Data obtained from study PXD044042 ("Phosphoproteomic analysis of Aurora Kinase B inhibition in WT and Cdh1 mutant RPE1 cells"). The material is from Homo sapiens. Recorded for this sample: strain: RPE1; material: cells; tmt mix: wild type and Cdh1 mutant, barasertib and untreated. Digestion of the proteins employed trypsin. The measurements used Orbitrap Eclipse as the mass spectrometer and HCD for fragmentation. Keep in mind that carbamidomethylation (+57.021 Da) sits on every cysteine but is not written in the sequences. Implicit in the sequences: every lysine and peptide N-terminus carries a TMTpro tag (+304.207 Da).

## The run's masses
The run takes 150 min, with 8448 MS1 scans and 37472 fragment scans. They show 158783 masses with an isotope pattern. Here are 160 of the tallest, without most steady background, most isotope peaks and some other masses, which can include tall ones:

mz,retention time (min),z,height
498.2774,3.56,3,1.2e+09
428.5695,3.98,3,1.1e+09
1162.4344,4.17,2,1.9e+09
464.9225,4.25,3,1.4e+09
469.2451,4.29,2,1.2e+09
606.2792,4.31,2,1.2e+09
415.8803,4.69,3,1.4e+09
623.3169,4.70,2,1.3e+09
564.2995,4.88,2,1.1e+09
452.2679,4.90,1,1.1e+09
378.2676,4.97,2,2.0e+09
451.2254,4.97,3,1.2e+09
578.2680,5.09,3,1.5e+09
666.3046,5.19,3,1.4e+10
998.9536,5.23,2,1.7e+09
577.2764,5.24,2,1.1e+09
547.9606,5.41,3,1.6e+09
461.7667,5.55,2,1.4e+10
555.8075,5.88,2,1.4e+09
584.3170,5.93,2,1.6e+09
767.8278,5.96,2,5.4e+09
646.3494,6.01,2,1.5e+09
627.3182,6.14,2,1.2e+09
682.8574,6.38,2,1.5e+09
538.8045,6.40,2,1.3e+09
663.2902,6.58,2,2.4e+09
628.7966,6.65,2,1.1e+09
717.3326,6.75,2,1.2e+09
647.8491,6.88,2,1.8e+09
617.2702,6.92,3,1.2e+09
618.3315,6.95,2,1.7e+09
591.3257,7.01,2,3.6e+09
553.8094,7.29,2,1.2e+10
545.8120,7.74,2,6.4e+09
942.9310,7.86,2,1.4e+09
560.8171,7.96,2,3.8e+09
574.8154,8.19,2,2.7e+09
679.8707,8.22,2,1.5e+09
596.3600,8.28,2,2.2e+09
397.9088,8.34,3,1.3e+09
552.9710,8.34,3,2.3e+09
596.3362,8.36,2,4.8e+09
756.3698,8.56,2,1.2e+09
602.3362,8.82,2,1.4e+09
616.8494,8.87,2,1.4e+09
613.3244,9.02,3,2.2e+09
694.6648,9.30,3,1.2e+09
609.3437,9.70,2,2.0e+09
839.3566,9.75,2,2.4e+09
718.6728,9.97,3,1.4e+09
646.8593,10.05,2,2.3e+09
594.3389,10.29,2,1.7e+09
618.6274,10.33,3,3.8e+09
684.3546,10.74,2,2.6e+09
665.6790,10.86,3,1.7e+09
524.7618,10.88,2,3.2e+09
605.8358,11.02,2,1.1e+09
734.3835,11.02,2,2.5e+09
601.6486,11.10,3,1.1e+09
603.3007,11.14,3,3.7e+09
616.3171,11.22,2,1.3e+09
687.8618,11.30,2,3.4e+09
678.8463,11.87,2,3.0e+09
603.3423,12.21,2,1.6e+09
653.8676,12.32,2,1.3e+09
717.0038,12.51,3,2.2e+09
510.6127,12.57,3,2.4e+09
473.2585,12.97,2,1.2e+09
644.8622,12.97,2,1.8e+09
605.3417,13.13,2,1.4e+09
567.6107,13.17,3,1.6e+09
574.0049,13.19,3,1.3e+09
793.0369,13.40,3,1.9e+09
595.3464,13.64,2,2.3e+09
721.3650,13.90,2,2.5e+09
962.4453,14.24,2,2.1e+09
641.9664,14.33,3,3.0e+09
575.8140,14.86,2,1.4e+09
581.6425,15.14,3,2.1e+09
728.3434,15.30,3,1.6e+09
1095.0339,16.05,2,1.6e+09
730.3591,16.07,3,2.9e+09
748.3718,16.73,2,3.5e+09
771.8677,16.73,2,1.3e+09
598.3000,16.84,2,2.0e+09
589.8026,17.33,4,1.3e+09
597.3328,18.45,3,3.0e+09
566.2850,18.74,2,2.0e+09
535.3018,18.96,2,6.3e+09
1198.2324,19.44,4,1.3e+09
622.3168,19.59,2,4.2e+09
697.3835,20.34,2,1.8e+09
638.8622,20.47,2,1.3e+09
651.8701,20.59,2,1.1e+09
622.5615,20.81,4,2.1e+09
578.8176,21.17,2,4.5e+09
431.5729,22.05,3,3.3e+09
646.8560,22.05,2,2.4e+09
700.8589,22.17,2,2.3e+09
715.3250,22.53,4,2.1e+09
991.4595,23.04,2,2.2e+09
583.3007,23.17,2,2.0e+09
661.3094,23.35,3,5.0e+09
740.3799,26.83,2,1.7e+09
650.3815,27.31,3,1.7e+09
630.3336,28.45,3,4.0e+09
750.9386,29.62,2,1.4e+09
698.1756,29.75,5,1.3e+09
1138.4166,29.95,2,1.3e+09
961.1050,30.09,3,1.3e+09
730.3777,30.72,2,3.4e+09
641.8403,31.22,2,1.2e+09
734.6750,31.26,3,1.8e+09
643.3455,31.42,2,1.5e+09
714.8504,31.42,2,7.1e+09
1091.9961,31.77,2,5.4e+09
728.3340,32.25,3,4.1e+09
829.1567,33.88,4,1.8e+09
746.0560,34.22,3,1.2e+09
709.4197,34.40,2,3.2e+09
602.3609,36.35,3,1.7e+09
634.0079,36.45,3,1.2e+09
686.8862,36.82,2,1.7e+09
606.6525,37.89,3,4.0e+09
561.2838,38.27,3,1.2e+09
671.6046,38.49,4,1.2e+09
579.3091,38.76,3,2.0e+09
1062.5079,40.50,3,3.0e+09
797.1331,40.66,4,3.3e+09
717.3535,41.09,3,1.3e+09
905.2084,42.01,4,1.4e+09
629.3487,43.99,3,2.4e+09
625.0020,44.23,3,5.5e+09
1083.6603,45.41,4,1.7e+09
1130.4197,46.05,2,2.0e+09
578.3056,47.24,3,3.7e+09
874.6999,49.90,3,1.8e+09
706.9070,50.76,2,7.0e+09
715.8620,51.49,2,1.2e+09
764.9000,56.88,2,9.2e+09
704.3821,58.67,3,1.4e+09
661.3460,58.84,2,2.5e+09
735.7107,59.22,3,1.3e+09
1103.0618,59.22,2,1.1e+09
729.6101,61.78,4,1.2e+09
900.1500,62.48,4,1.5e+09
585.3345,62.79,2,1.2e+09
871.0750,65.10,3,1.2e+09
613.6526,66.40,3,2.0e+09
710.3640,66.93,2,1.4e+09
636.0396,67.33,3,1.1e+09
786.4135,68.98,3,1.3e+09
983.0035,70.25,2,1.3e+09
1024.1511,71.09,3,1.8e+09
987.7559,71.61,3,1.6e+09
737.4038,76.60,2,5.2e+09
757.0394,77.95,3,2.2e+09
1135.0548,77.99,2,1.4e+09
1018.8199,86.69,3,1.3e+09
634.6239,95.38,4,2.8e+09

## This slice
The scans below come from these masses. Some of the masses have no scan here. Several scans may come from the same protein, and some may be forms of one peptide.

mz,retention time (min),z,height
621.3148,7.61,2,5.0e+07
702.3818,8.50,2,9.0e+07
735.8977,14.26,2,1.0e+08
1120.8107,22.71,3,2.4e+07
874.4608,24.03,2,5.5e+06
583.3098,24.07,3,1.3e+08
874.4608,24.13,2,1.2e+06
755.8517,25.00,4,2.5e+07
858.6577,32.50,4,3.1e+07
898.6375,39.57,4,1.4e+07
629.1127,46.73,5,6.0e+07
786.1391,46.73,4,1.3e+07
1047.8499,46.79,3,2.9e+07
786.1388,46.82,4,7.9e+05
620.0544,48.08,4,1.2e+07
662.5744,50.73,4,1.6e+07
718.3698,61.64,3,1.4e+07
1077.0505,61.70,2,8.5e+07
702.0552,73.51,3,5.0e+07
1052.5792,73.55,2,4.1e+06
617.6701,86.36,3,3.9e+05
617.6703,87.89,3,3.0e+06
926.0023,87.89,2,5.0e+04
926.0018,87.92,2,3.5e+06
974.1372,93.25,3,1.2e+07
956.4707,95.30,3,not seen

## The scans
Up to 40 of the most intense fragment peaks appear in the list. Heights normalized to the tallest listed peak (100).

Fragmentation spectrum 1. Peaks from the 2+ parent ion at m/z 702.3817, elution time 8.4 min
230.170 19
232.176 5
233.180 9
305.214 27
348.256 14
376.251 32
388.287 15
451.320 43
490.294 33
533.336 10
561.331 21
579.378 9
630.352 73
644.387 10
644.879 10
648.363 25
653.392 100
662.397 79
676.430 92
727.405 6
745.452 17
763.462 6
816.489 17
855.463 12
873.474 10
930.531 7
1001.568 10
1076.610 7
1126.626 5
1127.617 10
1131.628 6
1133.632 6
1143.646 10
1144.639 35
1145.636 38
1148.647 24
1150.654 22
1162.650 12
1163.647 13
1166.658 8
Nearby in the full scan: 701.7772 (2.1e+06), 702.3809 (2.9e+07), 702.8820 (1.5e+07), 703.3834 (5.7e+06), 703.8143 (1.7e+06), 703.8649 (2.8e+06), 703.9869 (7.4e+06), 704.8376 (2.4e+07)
Annotation:
ion	m/z
y1 +K	451.32
y2 +Q	579.38
y3 +P	676.43
b1 +A	376.25
b2 +N	490.29
b3 +A	561.33
y4-98	745.45
y5-98	816.49
y6-98	930.53
b4-98	630.35
b5-98	727.41
b6-98	855.46
a1	348.26
a3	533.34
precursor-98^2+	653.39
cleaved tag	305.21
Peptide call: ANAS[Phospho]PQK (99%)
Protein: Nuclear receptor corepressor 2 (NCOR2, Q9Y618)

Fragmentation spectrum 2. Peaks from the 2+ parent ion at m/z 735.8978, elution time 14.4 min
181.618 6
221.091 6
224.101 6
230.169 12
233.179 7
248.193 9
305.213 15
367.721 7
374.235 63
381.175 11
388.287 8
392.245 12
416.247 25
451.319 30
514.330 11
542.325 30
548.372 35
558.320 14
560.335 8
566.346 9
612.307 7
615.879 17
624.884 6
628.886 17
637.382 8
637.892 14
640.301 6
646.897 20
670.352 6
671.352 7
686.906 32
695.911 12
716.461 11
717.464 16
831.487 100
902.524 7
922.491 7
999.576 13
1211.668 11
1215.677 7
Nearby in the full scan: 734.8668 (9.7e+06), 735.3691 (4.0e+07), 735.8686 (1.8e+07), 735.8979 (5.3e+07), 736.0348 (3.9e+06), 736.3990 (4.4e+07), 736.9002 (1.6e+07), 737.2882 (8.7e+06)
Annotation:
ion	m/z
y1 +K	451.32
y2 +D	566.35
y3 +A	637.38
y4^2+ +P	367.72
y5 +P	831.49
y5^2+	416.25
y6 +A	902.52
y7 +P	999.58
b3 +S[Phospho]PA	640.30
b3-98	542.33
b7-98	922.49
a3	612.31
precursor-98^2+	686.91
int PPAD	381.18
cleaved tag	305.21
Peptide call: S[Phospho]PAPPADK (99%)
Protein: Nuclear receptor corepressor 2 (NCOR2, Q9Y618)

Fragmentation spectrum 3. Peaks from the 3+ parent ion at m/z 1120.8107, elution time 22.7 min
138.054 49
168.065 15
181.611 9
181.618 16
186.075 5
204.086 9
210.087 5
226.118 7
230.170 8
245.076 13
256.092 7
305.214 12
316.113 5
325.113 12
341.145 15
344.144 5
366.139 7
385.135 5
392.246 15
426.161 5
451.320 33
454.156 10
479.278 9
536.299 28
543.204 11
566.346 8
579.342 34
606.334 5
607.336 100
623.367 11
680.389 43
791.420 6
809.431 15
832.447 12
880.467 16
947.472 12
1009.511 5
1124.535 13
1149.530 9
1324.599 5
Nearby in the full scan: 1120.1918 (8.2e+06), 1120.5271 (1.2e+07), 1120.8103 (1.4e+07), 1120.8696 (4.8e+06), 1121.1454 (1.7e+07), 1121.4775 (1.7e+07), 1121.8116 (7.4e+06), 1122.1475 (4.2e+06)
Annotation:
ion	m/z
y1 +K	451.32
y2 +D	566.35
y3 +G	623.37
y4 +G	680.39
y5 +E	809.43
y6 +A	880.47
y7 +E	1009.51
y8 +D	1124.54
b1 +S	392.25
b2 +S	479.28
b3 +G	536.30
b4 +A	607.34
b6 +PQ	832.45
b7 +D	947.47
b9 +SD	1149.53
y5-18	791.42
a4	579.34
int PQ	226.12
int DE	245.08
int ADE	316.11
int PQD	341.15
int DEV	344.14
int PQDSD	543.20
cleaved tag	305.21
Peptide call: SSGAPQDSDS[Phospho]SATCSADEVDEAEGGDK (35%); alternatively SSGAPQDSDSS[Phospho]ATCSADEVDEAEGGDK (30%); alternatively SSGAPQDSDSSATCS[Phospho]ADEVDEAEGGDK (20%); alternatively SSGAPQDSDSSAT[Phospho]CSADEVDEAEGGDK (10%)
The peaks do not settle the modification site.
Protein: Nuclear receptor corepressor 2 (NCOR2, Q9Y618)

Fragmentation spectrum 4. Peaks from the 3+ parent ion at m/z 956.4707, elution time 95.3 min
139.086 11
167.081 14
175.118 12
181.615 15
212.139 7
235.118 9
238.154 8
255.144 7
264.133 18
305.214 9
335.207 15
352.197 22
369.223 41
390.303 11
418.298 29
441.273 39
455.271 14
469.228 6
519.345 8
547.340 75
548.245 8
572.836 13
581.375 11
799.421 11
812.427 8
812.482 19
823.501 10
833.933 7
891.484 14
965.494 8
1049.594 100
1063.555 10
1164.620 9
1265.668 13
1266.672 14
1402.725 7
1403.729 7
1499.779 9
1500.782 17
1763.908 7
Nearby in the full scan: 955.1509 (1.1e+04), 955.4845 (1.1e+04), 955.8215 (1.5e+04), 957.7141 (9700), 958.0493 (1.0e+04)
Annotation:
ion	m/z
y1 +R	175.12
y3 +PP	369.22
y5 +LV	581.38
y7 +LE	823.50
y9 +PE	1049.59
y10 +D	1164.62
y11 +T	1265.67
y12 +H	1402.73
y13 +P	1499.78
b1 +L	418.30
b2 +E	547.34
y2-17	255.14
y3-17	352.20
b5-98	812.48
a1	390.30
a2	519.35
int PH	235.12
int PELE	469.23
int PPHTD	548.25
cleaved tag	305.21
y11 isotope	1266.67
y12 isotope	1403.73
y13 isotope	1500.78
Peptide call: LEPVS[Phospho]PPS[Phospho]PPHTDPELELVPPR (99%)
Protein: Nuclear receptor corepressor 2 (NCOR2, Q9Y618)

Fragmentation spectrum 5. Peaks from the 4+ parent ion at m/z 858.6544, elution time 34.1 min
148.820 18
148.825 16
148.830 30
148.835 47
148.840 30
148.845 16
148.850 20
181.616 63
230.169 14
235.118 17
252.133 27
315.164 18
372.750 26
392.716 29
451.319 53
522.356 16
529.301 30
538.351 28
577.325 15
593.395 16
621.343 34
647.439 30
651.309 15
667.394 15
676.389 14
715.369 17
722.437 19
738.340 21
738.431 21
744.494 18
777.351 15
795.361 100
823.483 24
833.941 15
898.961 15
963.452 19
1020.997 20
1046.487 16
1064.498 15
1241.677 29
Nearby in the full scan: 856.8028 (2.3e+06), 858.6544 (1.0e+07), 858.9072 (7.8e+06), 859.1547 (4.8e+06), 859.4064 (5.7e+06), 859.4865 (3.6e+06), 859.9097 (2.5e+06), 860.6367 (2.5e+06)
Annotation:
ion	m/z
y1 +K	451.32
y2 +A	522.36
y3 +A	593.40
y4 +E	722.44
y5 +T	823.48
y7^2+ +PH	529.30
y9 +PS	1241.68
y9^2+	621.34
b3 +GEC	651.31
b4 +S	738.34
b5 +G	795.36
b7 +PA	963.45
b8 +T	1064.50
b5-18	777.35
b8-18	1046.49
int PH	235.12
int TVN	315.16
Peptide call: GECSGPATVNNS[Phospho]SDTESIPSPHTEAAK (25%); alternatively GECSGPATVNNSS[Phospho]DTESIPSPHTEAAK (25%); alternatively GECSGPATVNNSSDTES[Phospho]IPSPHTEAAK (20%); alternatively GECSGPATVNNSSDT[Phospho]ESIPSPHTEAAK (15%)
The peaks do not settle the modification site.
Protein: Nuclear receptor corepressor 2 (NCOR2, Q9Y618)

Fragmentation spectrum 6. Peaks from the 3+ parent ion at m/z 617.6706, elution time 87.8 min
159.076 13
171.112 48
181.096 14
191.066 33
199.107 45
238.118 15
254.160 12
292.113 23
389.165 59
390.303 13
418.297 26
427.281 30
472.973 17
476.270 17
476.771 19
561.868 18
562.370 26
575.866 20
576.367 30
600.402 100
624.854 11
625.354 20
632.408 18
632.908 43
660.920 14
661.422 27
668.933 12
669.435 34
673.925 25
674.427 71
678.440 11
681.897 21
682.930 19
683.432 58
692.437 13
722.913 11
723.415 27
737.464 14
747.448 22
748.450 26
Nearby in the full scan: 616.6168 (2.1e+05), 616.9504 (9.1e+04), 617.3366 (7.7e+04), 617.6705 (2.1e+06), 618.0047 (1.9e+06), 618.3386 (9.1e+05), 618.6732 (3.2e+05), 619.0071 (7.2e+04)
Annotation:
ion	m/z
y2 +GD	191.07
y3 +T	292.11
y4 +P	389.17
b1 +L	418.30
b5^2+	476.27
b8^2+ +PSL	624.85
b3-98	600.40
b5-98^2+	427.28
b8-98^2+	575.87
b9-98^2+	632.41
b10-98^2+	682.93
b10-18^2+	722.91
a1	390.30
b5^2+ isotope	476.77
Peptide call: LLS[Phospho]PRPSLLTPTGD (99%)
Protein: Nuclear receptor corepressor 2 (NCOR2, Q9Y618)

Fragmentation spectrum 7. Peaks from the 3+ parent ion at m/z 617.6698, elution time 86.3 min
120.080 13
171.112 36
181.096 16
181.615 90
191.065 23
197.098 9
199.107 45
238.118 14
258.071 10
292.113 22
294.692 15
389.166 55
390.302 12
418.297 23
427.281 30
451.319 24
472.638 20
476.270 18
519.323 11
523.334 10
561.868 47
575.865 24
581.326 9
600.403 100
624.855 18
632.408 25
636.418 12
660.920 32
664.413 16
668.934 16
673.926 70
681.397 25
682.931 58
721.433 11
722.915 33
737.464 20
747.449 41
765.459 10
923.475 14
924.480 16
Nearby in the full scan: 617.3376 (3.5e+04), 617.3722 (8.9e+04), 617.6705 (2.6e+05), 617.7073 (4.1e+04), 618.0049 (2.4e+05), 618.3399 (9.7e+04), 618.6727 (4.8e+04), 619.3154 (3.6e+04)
Same precursor as scan 6, but 2 min earlier. Shared peaks include that scan's b1, b5^2+, b8^2+, y2, y3 and y4.
Annotation:
ion	m/z
y2 +GD	191.07
y3 +T	292.11
y4 +P	389.17
b1 +L	418.30
b5^2+	476.27
b8^2+ +PSL	624.86
b9^2+ +L	681.40
b3-98	600.40
b5-98^2+	427.28
b7-98^2+	519.32
b8-98^2+	575.87
b9-98^2+	632.41
b10-98^2+	682.93
b10-18^2+	722.92
a1	390.30
int TP-28	171.11
int TP-18	181.10
int TP	199.11
int PRPSLL	664.41
Peptide call: LLS[Phospho]PRPSLLTPTGD (99%)
Protein: Nuclear receptor corepressor 2 (NCOR2, Q9Y618)

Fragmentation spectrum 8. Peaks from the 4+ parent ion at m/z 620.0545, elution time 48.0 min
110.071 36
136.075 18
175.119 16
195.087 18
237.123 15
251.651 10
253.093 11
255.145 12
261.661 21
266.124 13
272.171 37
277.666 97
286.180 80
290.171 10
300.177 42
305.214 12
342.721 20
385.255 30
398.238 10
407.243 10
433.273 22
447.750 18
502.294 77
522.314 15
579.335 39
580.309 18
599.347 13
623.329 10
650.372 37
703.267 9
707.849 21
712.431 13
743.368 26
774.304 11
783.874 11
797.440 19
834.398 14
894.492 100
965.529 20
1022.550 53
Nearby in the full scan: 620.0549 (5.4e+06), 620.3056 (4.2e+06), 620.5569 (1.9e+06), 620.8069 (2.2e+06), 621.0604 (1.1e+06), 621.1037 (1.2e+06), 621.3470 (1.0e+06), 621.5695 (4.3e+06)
Annotation:
ion	m/z
y1 +R	175.12
y2 +P	272.17
y3 +L	385.26
y4 +H	522.31
y4^2+	261.66
y5 +G	579.34
y5^2+	290.17
y6 +A	650.37
y7 +F	797.44
y8 +P	894.49
y8^2+	447.75
y9 +A	965.53
y10 +G	1022.55
y11^2+ +H	580.31
y14^2+ +YED	783.87
y15^2+ +T	834.40
b1 +Q	433.27
y2-17	255.15
b2-98	502.29
b3-98	599.35
b4-98	712.43
b10-98^2+	707.85
b11-98^2+	743.37
int HG	195.09
int DH	253.09
int HGA	266.12
int PFAGHL	623.33
imm(H)	110.07
imm(Y)	136.08
cleaved tag	305.21
Peptide call: QS[Phospho]PLTYEDHGAPFAGHLPR (99%)
Protein: Nuclear receptor corepressor 2 (NCOR2, Q9Y618)

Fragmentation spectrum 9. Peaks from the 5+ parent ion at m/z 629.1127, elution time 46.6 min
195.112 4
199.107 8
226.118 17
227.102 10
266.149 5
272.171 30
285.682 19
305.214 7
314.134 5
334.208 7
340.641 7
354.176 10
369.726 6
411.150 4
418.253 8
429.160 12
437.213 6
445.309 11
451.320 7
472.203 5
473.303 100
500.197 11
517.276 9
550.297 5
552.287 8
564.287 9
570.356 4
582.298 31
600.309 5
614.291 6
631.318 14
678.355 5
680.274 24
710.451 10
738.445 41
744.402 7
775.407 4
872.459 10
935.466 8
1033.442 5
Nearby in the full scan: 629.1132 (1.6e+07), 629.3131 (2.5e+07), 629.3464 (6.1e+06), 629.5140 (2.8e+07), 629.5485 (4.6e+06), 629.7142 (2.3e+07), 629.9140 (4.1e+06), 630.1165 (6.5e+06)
Annotation:
ion	m/z
y2 +PR	272.17
y6	680.27
y6^2+	340.64
y9 +PQQ	1033.44
b2 +PA	473.30
b3 +P	570.36
b5 +PA	738.45
y6-98	582.30
y9-98	935.47
a2	445.31
a5	710.45
int PP	195.11
int PE-28	199.11
int PQ	226.12
int PE	227.10
int APP	266.15
int PES	314.13
int PQQ	354.18
int PESD	429.16
int PPQN	437.21
int PESDA	500.20
int PPPPQ	517.28
int PPQNL	550.30
int PPPPQN	631.32
int PPQNLQ	678.36
cleaved tag	305.21
Peptide call: PAPPAPPPPQNLQPESDAPQQPGSS[Phospho]PR (50%); alternatively PAPPAPPPPQNLQPESDAPQQPGS[Phospho]SPR (5%)
The peaks do not settle the modification site.
Protein: Nuclear receptor corepressor 2 (NCOR2, Q9Y618), if the peptide is right

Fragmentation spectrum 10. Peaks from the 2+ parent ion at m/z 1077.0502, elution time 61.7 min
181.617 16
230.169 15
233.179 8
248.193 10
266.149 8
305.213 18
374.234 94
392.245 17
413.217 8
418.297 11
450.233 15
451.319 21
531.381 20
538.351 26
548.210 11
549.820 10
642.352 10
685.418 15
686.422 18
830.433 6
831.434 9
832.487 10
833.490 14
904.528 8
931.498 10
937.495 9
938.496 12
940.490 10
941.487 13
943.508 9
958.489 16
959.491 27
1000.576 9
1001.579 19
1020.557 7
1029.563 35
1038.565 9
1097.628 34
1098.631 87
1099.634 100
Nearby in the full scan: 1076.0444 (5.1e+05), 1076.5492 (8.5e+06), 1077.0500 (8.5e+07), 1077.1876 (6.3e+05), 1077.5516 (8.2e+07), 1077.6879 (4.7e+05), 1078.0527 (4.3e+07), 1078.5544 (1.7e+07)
Annotation:
ion	m/z
y1 +K	451.32
y2 +S	538.35
y3 +F	685.42
y4 +F	832.49
y6 +PA	1000.58
y7 +P	1097.63
b4-98	642.35
b6-98	830.43
b7-98	958.49
cleaved tag	305.21
Peptide call: S[Phospho]PGNTSQPPAFFSK (90%)
Protein: Nuclear receptor corepressor 2 (NCOR2, Q9Y618)

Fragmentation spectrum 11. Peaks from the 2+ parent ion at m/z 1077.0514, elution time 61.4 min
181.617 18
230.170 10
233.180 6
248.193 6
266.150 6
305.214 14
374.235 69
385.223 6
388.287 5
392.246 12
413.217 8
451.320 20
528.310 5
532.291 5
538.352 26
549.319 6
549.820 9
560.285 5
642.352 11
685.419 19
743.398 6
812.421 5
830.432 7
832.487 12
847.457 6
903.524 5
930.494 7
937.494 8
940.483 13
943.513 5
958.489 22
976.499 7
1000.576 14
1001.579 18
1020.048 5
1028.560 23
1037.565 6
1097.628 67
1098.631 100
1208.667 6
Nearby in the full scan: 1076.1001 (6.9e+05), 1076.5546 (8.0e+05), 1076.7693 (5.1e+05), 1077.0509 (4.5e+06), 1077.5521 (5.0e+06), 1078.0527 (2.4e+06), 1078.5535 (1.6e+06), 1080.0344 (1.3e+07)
The same precursor as scan 10 and at about the same time. Recurring here: scan 10's y1, y2, y3, y4, y6 and y7.
Annotation:
ion	m/z
y1 +K	451.32
y2 +S	538.35
y3 +F	685.42
y4 +F	832.49
y5 +A	903.52
y6 +P	1000.58
y7 +P	1097.63
y7^2+	549.32
y8-17	1208.67
b3-98	528.31
b4-98	642.35
b5-98	743.40
b6-98	830.43
b7-98	958.49
int PPA	266.15
int PPAF	413.22
int PPAFF	560.29
cleaved tag	305.21
Peptide call: S[Phospho]PGNTSQPPAFFSK (98%)
Protein: Nuclear receptor corepressor 2 (NCOR2, Q9Y618)

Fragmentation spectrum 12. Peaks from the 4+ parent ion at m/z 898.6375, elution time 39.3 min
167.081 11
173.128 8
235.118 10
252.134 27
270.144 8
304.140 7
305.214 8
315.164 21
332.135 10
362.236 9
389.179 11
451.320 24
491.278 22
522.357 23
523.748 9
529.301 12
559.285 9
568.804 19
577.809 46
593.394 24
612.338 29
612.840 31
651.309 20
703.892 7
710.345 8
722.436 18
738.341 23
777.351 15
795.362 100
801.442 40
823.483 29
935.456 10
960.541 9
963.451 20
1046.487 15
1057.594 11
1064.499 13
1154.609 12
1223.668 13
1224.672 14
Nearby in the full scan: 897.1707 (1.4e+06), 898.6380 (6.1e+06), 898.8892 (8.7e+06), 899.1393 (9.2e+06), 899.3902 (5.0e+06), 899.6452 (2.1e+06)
Annotation:
ion	m/z
y1 +K	451.32
y2 +A	522.36
y3 +A	593.39
y4 +E	722.44
y5 +T	823.48
y6 +H	960.54
y7 +P	1057.59
y7^2+	529.30
b1 +G	362.24
b2 +E	491.28
b3 +C	651.31
b4 +S	738.34
b5 +G	795.36
b7 +PA	963.45
b8 +T	1064.50
y9-98	1223.67
y9-98^2+	612.34
b5-18	777.35
b8-18	1046.49
a4	710.35
a7	935.46
int PH	235.12
int PAT-18	252.13
int PAT	270.14
int TVN	315.16
cleaved tag	305.21
y9-98^2+ isotope	612.84
y9-98 isotope	1224.67
Peptide call: GECSGPATVNNS[Phospho]S[Phospho]DTESIPS[Phospho]PHTEAAK (20%); alternatively GECSGPATVNNS[Phospho]SDTES[Phospho]IPS[Phospho]PHTEAAK (15%); alternatively GECSGPATVNNSS[Phospho]DTES[Phospho]IPS[Phospho]PHTEAAK (15%); alternatively GECSGPATVNNS[Phospho]SDT[Phospho]ESIPS[Phospho]PHTEAAK (10%)
The peaks do not settle the modification site.
Protein: Nuclear receptor corepressor 2 (NCOR2, Q9Y618), if the peptide is right

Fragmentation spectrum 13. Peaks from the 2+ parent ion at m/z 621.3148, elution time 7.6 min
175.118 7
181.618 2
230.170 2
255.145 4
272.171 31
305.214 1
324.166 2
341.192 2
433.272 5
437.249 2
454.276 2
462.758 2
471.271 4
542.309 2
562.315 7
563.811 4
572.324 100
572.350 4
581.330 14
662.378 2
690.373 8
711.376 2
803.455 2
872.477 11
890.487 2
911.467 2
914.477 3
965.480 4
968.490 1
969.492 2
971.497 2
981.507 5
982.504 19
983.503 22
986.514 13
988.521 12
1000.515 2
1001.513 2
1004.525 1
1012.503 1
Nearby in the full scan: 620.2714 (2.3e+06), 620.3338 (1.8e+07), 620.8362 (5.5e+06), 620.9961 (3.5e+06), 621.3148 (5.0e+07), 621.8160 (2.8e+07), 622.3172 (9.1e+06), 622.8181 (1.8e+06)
Annotation:
ion	m/z
y1 +R	175.12
y2 +P	272.17
b1 +Q	433.27
b2 +E	562.32
b3 +Q	690.37
b4 +L	803.46
y2-17	255.15
y3-98	341.19
y4-98	454.28
y6-98	711.38
b5-98	872.48
a3	662.38
precursor-98^2+	572.32
cleaved tag	305.21
Peptide call: QEQLS[Phospho]PR (99%)
Protein: Nuclear receptor corepressor 2 (NCOR2, Q9Y618)

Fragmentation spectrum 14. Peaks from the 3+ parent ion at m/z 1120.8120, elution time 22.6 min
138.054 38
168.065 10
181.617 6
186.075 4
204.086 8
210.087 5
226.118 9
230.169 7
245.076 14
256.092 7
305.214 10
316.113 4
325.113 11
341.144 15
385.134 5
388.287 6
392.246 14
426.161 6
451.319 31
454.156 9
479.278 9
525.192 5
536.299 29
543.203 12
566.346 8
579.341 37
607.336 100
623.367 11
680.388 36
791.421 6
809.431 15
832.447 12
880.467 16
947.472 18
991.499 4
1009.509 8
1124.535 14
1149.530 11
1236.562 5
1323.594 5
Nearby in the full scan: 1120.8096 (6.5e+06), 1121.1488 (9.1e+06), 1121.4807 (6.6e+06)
Annotation:
ion	m/z
y1 +K	451.32
y2 +D	566.35
y3 +G	623.37
y4 +G	680.39
y5 +E	809.43
y6 +A	880.47
y7 +E	1009.51
y8 +D	1124.54
b1 +S	392.25
b2 +S	479.28
b3 +G	536.30
b4 +A	607.34
b6 +PQ	832.45
b7 +D	947.47
b9 +SD	1149.53
b10 +S	1236.56
b11 +S	1323.59
y5-18	791.42
y7-18	991.50
a4	579.34
int PQ	226.12
int DE	245.08
int ADE	316.11
int PQD	341.14
int PQDSD	543.20
cleaved tag	305.21
Peptide call: SSGAPQDSDSSATCS[Phospho]ADEVDEAEGGDK (55%); alternatively SSGAPQDSDSSAT[Phospho]CSADEVDEAEGGDK (35%); alternatively SSGAPQDSDSS[Phospho]ATCSADEVDEAEGGDK (5%)
The peaks do not settle the modification site.
Protein: Nuclear receptor corepressor 2 (NCOR2, Q9Y618)

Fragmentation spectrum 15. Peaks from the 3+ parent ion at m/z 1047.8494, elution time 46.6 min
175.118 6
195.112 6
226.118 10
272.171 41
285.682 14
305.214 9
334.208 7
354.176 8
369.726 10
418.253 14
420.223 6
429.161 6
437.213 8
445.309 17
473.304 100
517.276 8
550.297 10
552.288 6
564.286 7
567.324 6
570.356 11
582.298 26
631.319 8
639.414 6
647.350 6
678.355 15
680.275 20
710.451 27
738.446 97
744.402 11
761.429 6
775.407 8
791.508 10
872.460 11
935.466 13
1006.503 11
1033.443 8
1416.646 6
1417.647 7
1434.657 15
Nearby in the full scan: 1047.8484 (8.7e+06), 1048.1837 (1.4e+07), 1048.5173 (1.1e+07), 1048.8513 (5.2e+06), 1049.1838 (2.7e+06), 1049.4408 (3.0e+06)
Annotation:
ion	m/z
y1 +R	175.12
y2 +P	272.17
y6	680.28
y9 +PQQ	1033.44
b2 +PA	473.30
b3 +P	570.36
b5 +PA	738.45
y6-98	582.30
y9-98	935.47
y10-98	1006.50
y14-98	1434.66
a2	445.31
a5	710.45
int PP	195.11
int PQ	226.12
int PQQ	354.18
int PPPQ	420.22
int PESD	429.16
int PPQN	437.21
int PPPPQ	517.28
int PPQNL	550.30
int PPPPQN	631.32
int PPPQNL	647.35
int PPQNLQ	678.36
cleaved tag	305.21
Peptide call: PAPPAPPPPQNLQPESDAPQQPGSS[Phospho]PR (85%); alternatively PAPPAPPPPQNLQPESDAPQQPGS[Phospho]SPR (5%)
The peaks do not settle the modification site.
Protein: Nuclear receptor corepressor 2 (NCOR2, Q9Y618)

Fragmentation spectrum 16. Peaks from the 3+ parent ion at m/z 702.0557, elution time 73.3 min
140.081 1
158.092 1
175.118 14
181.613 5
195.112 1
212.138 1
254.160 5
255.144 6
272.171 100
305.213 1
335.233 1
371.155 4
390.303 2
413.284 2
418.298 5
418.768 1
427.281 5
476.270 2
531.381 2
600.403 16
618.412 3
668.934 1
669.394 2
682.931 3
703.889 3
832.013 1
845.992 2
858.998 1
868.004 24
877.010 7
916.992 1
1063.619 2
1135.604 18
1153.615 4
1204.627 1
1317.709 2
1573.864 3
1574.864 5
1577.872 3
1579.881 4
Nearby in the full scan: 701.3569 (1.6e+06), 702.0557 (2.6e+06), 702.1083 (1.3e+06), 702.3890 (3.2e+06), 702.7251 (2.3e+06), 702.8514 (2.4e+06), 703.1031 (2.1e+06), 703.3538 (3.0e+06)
Annotation:
ion	m/z
y1 +R	175.12
y2 +P	272.17
y11	1153.62
y13^2+ +PR	703.89
b1 +L	418.30
b2 +L	531.38
b5^2+ +S[Phospho]PR	476.27
b14^2+	916.99
y1-17	158.09
y2-18	254.16
y2-17	255.14
b3-98	600.40
b5-98^2+	427.28
b10-98^2+	682.93
b14-98^2+	868.00
a1	390.30
precursor-98^3+	669.39
int PTGD	371.16
cleaved tag	305.21
Peptide call: LLS[Phospho]PRPSLLTPTGDPR (99%)
Protein: Nuclear receptor corepressor 2 (NCOR2, Q9Y618)

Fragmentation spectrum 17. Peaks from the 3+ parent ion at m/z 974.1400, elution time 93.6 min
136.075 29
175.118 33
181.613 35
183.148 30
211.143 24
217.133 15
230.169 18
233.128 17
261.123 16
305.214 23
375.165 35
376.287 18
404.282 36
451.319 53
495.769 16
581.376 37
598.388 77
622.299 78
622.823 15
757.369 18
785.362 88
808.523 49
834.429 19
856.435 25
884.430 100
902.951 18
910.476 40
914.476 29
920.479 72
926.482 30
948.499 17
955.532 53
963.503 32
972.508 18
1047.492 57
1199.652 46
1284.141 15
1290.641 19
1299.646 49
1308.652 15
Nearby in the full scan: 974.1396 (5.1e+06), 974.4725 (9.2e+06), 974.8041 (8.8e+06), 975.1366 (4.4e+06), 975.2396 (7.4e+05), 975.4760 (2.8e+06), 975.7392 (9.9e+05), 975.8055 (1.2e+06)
Annotation:
ion	m/z
y1 +R	175.12
b1 +V	404.28
b4 +WED	834.43
b5^2+ +R	495.77
y5-64	581.38
b5-18	972.51
b8-17^2+	622.82
b14-17^2+	902.95
a1	376.29
imm(Y)	136.08
cleaved tag	305.21
Peptide call: VWEDRPSSAGSTPFPY[Phospho]NPLIM[Oxidation]R (40%); alternatively VWEDRPSSAGST[Phospho]PFPYNPLIM[Oxidation]R (5%)
The peaks do not settle the modification site.
Protein: Nuclear receptor corepressor 2 (NCOR2, Q9Y618), if the peptide is right

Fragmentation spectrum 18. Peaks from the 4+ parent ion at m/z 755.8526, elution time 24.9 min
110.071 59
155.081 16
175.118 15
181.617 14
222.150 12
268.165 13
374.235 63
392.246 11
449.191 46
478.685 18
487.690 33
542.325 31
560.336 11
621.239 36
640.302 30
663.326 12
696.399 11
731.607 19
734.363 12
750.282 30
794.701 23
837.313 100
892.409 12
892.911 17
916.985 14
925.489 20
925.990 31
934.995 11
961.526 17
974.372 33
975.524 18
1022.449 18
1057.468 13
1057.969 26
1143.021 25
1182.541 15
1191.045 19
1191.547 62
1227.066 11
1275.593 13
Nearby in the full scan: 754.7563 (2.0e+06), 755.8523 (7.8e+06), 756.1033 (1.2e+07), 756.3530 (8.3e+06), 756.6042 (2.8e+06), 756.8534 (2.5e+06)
Annotation:
ion	m/z
y1 +R	175.12
y3 +CN	449.19
y5 +GD	621.24
y6 +E	750.28
y7 +S	837.31
y8 +H	974.37
y8^2+	487.69
y16^2+	892.41
y20^2+	1057.47
y23^2+ +PGL	1191.05
b3 +S[Phospho]PA	640.30
y8-18^2+	478.69
y23-17^2+	1182.54
b3-98	542.33
b5-98	696.40
b17-98^2+	925.49
int PG	155.08
int PGL	268.17
imm(H)	110.07
y16^2+ isotope	892.91
b17-98^2+ isotope	925.99
y20^2+ isotope	1057.97
Peptide call: S[Phospho]PAPGLASGDRPPSVSSVHSEGDCNR (90%)
Protein: Nuclear receptor corepressor 2 (NCOR2, Q9Y618)

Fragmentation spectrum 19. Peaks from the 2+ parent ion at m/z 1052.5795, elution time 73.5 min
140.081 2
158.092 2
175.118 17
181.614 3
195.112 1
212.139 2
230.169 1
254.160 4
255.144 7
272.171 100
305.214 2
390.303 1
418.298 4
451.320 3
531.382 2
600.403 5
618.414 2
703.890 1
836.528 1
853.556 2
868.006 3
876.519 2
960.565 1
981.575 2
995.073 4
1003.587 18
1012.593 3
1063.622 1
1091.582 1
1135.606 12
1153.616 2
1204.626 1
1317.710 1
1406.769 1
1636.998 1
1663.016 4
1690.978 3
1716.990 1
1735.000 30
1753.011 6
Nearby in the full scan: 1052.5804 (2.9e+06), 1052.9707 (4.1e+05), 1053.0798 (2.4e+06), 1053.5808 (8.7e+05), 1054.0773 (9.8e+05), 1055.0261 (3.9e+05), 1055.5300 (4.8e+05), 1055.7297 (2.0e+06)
Same neutral mass as scan 16, in a different charge state and at about the same time. The peaks in common include that scan's b1, b2, y1, y2, y11 and y13^2+.
Annotation:
ion	m/z
y1 +R	175.12
y2 +P	272.17
y11	1153.62
y13 +PR	1406.77
y13^2+	703.89
b1 +L	418.30
b2 +L	531.38
b7	1135.61
y1-17	158.09
y2-18	254.16
y2-17	255.14
b3-98	600.40
b5-98	853.56
b14-98	1735.00
b14-98^2+	868.01
a1	390.30
precursor-98^2+	1003.59
cleaved tag	305.21
Peptide call: LLS[Phospho]PRPSLLTPTGDPR (90%)
Protein: Nuclear receptor corepressor 2 (NCOR2, Q9Y618)

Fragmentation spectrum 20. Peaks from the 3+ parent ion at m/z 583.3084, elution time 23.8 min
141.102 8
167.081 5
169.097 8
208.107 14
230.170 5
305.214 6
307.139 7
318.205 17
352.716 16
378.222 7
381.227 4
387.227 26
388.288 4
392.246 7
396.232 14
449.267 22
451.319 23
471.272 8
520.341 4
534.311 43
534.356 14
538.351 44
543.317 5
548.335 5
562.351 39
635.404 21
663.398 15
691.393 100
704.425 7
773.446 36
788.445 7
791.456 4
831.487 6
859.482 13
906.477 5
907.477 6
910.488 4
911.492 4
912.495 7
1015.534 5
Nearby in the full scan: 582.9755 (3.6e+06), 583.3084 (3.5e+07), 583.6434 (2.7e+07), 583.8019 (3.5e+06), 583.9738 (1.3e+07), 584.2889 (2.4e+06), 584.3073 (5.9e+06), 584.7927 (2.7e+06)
Annotation:
ion	m/z
y1 +K	451.32
y2 +S	538.35
y3 +P	635.40
y3^2+	318.21
b1 +S	392.25
b2 +G	449.27
b3 +L	562.35
b4 +E	691.39
b5 +P	788.45
b6 +A	859.48
y2-18	520.34
y4-98	704.43
y4-98^2+	352.72
y5-98	791.46
y5-98^2+	396.23
b8-98	1015.53
a3	534.36
a4	663.40
a6	831.49
int PA-28	141.10
int PA	169.10
cleaved tag	305.21
Peptide call: SGLEPASS[Phospho]PSK (98%)
Protein: Nuclear receptor corepressor 2 (NCOR2, Q9Y618)

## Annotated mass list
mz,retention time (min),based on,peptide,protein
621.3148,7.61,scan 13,QEQLS[Phospho]PR,NCOR2
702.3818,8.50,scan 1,ANAS[Phospho]PQK,NCOR2
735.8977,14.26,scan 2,S[Phospho]PAPPADK,NCOR2
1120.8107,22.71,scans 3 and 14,SSGAPQDSDSSATCS[Phospho]ADEVDEAEGGDK (site uncertain),NCOR2
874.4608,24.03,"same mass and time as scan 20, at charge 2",SGLEPASS[Phospho]PSK,NCOR2
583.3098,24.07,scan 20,SGLEPASS[Phospho]PSK,NCOR2
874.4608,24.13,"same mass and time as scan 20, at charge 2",SGLEPASS[Phospho]PSK,NCOR2
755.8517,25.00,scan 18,S[Phospho]PAPGLASGDRPPSVSSVHSEGDCNR,NCOR2
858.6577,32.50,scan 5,GECSGPATVNNS[Phospho]SDTESIPSPHTEAAK (site uncertain),NCOR2
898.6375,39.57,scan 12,GECSGPATVNNS[Phospho]S[Phospho]DTESIPS[Phospho]PHTEAAK (only a guess),"NCOR2, if the peptide is right"
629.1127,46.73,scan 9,PAPPAPPPPQNLQPESDAPQQPGSS[Phospho]PR (uncertain),"NCOR2, if the peptide is right"
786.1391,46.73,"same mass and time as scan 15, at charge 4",PAPPAPPPPQNLQPESDAPQQPGSS[Phospho]PR (site uncertain),NCOR2
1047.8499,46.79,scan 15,PAPPAPPPPQNLQPESDAPQQPGSS[Phospho]PR (site uncertain),NCOR2
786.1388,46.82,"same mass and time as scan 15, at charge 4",PAPPAPPPPQNLQPESDAPQQPGSS[Phospho]PR (site uncertain),NCOR2
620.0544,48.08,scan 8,QS[Phospho]PLTYEDHGAPFAGHLPR,NCOR2
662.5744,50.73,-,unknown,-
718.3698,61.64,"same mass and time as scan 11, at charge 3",S[Phospho]PGNTSQPPAFFSK,NCOR2
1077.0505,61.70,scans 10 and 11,S[Phospho]PGNTSQPPAFFSK,NCOR2
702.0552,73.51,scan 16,LLS[Phospho]PRPSLLTPTGDPR,NCOR2
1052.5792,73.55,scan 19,LLS[Phospho]PRPSLLTPTGDPR,NCOR2
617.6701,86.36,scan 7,LLS[Phospho]PRPSLLTPTGD,NCOR2
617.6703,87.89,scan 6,LLS[Phospho]PRPSLLTPTGD,NCOR2
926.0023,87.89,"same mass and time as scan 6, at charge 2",LLS[Phospho]PRPSLLTPTGD,NCOR2
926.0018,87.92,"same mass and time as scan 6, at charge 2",LLS[Phospho]PRPSLLTPTGD,NCOR2
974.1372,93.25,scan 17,VWEDRPSSAGSTPFPY[Phospho]NPLIM[Oxidation]R (only a guess),"NCOR2, if the peptide is right"
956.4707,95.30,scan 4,LEPVS[Phospho]PPS[Phospho]PPHTDPELELVPPR,NCOR2

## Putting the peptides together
- Scans 1, 2, 3, 4, 5, 6, 7, 8, 10, 11, 13, 14, 15, 16, 18, 19 and 20: 13 peptides of Nuclear receptor corepressor 2 (NCOR2, Q9Y618). These scans cover residues 145-166, 734-760, 908-934, 937-959, 994-1020, 1025-1032, 1169-1175, 1538-1556, 1964-1974, 2258-2271 and 2413-2438 of its 2514 residues. Scans 9, 12 and 17 may belong here too.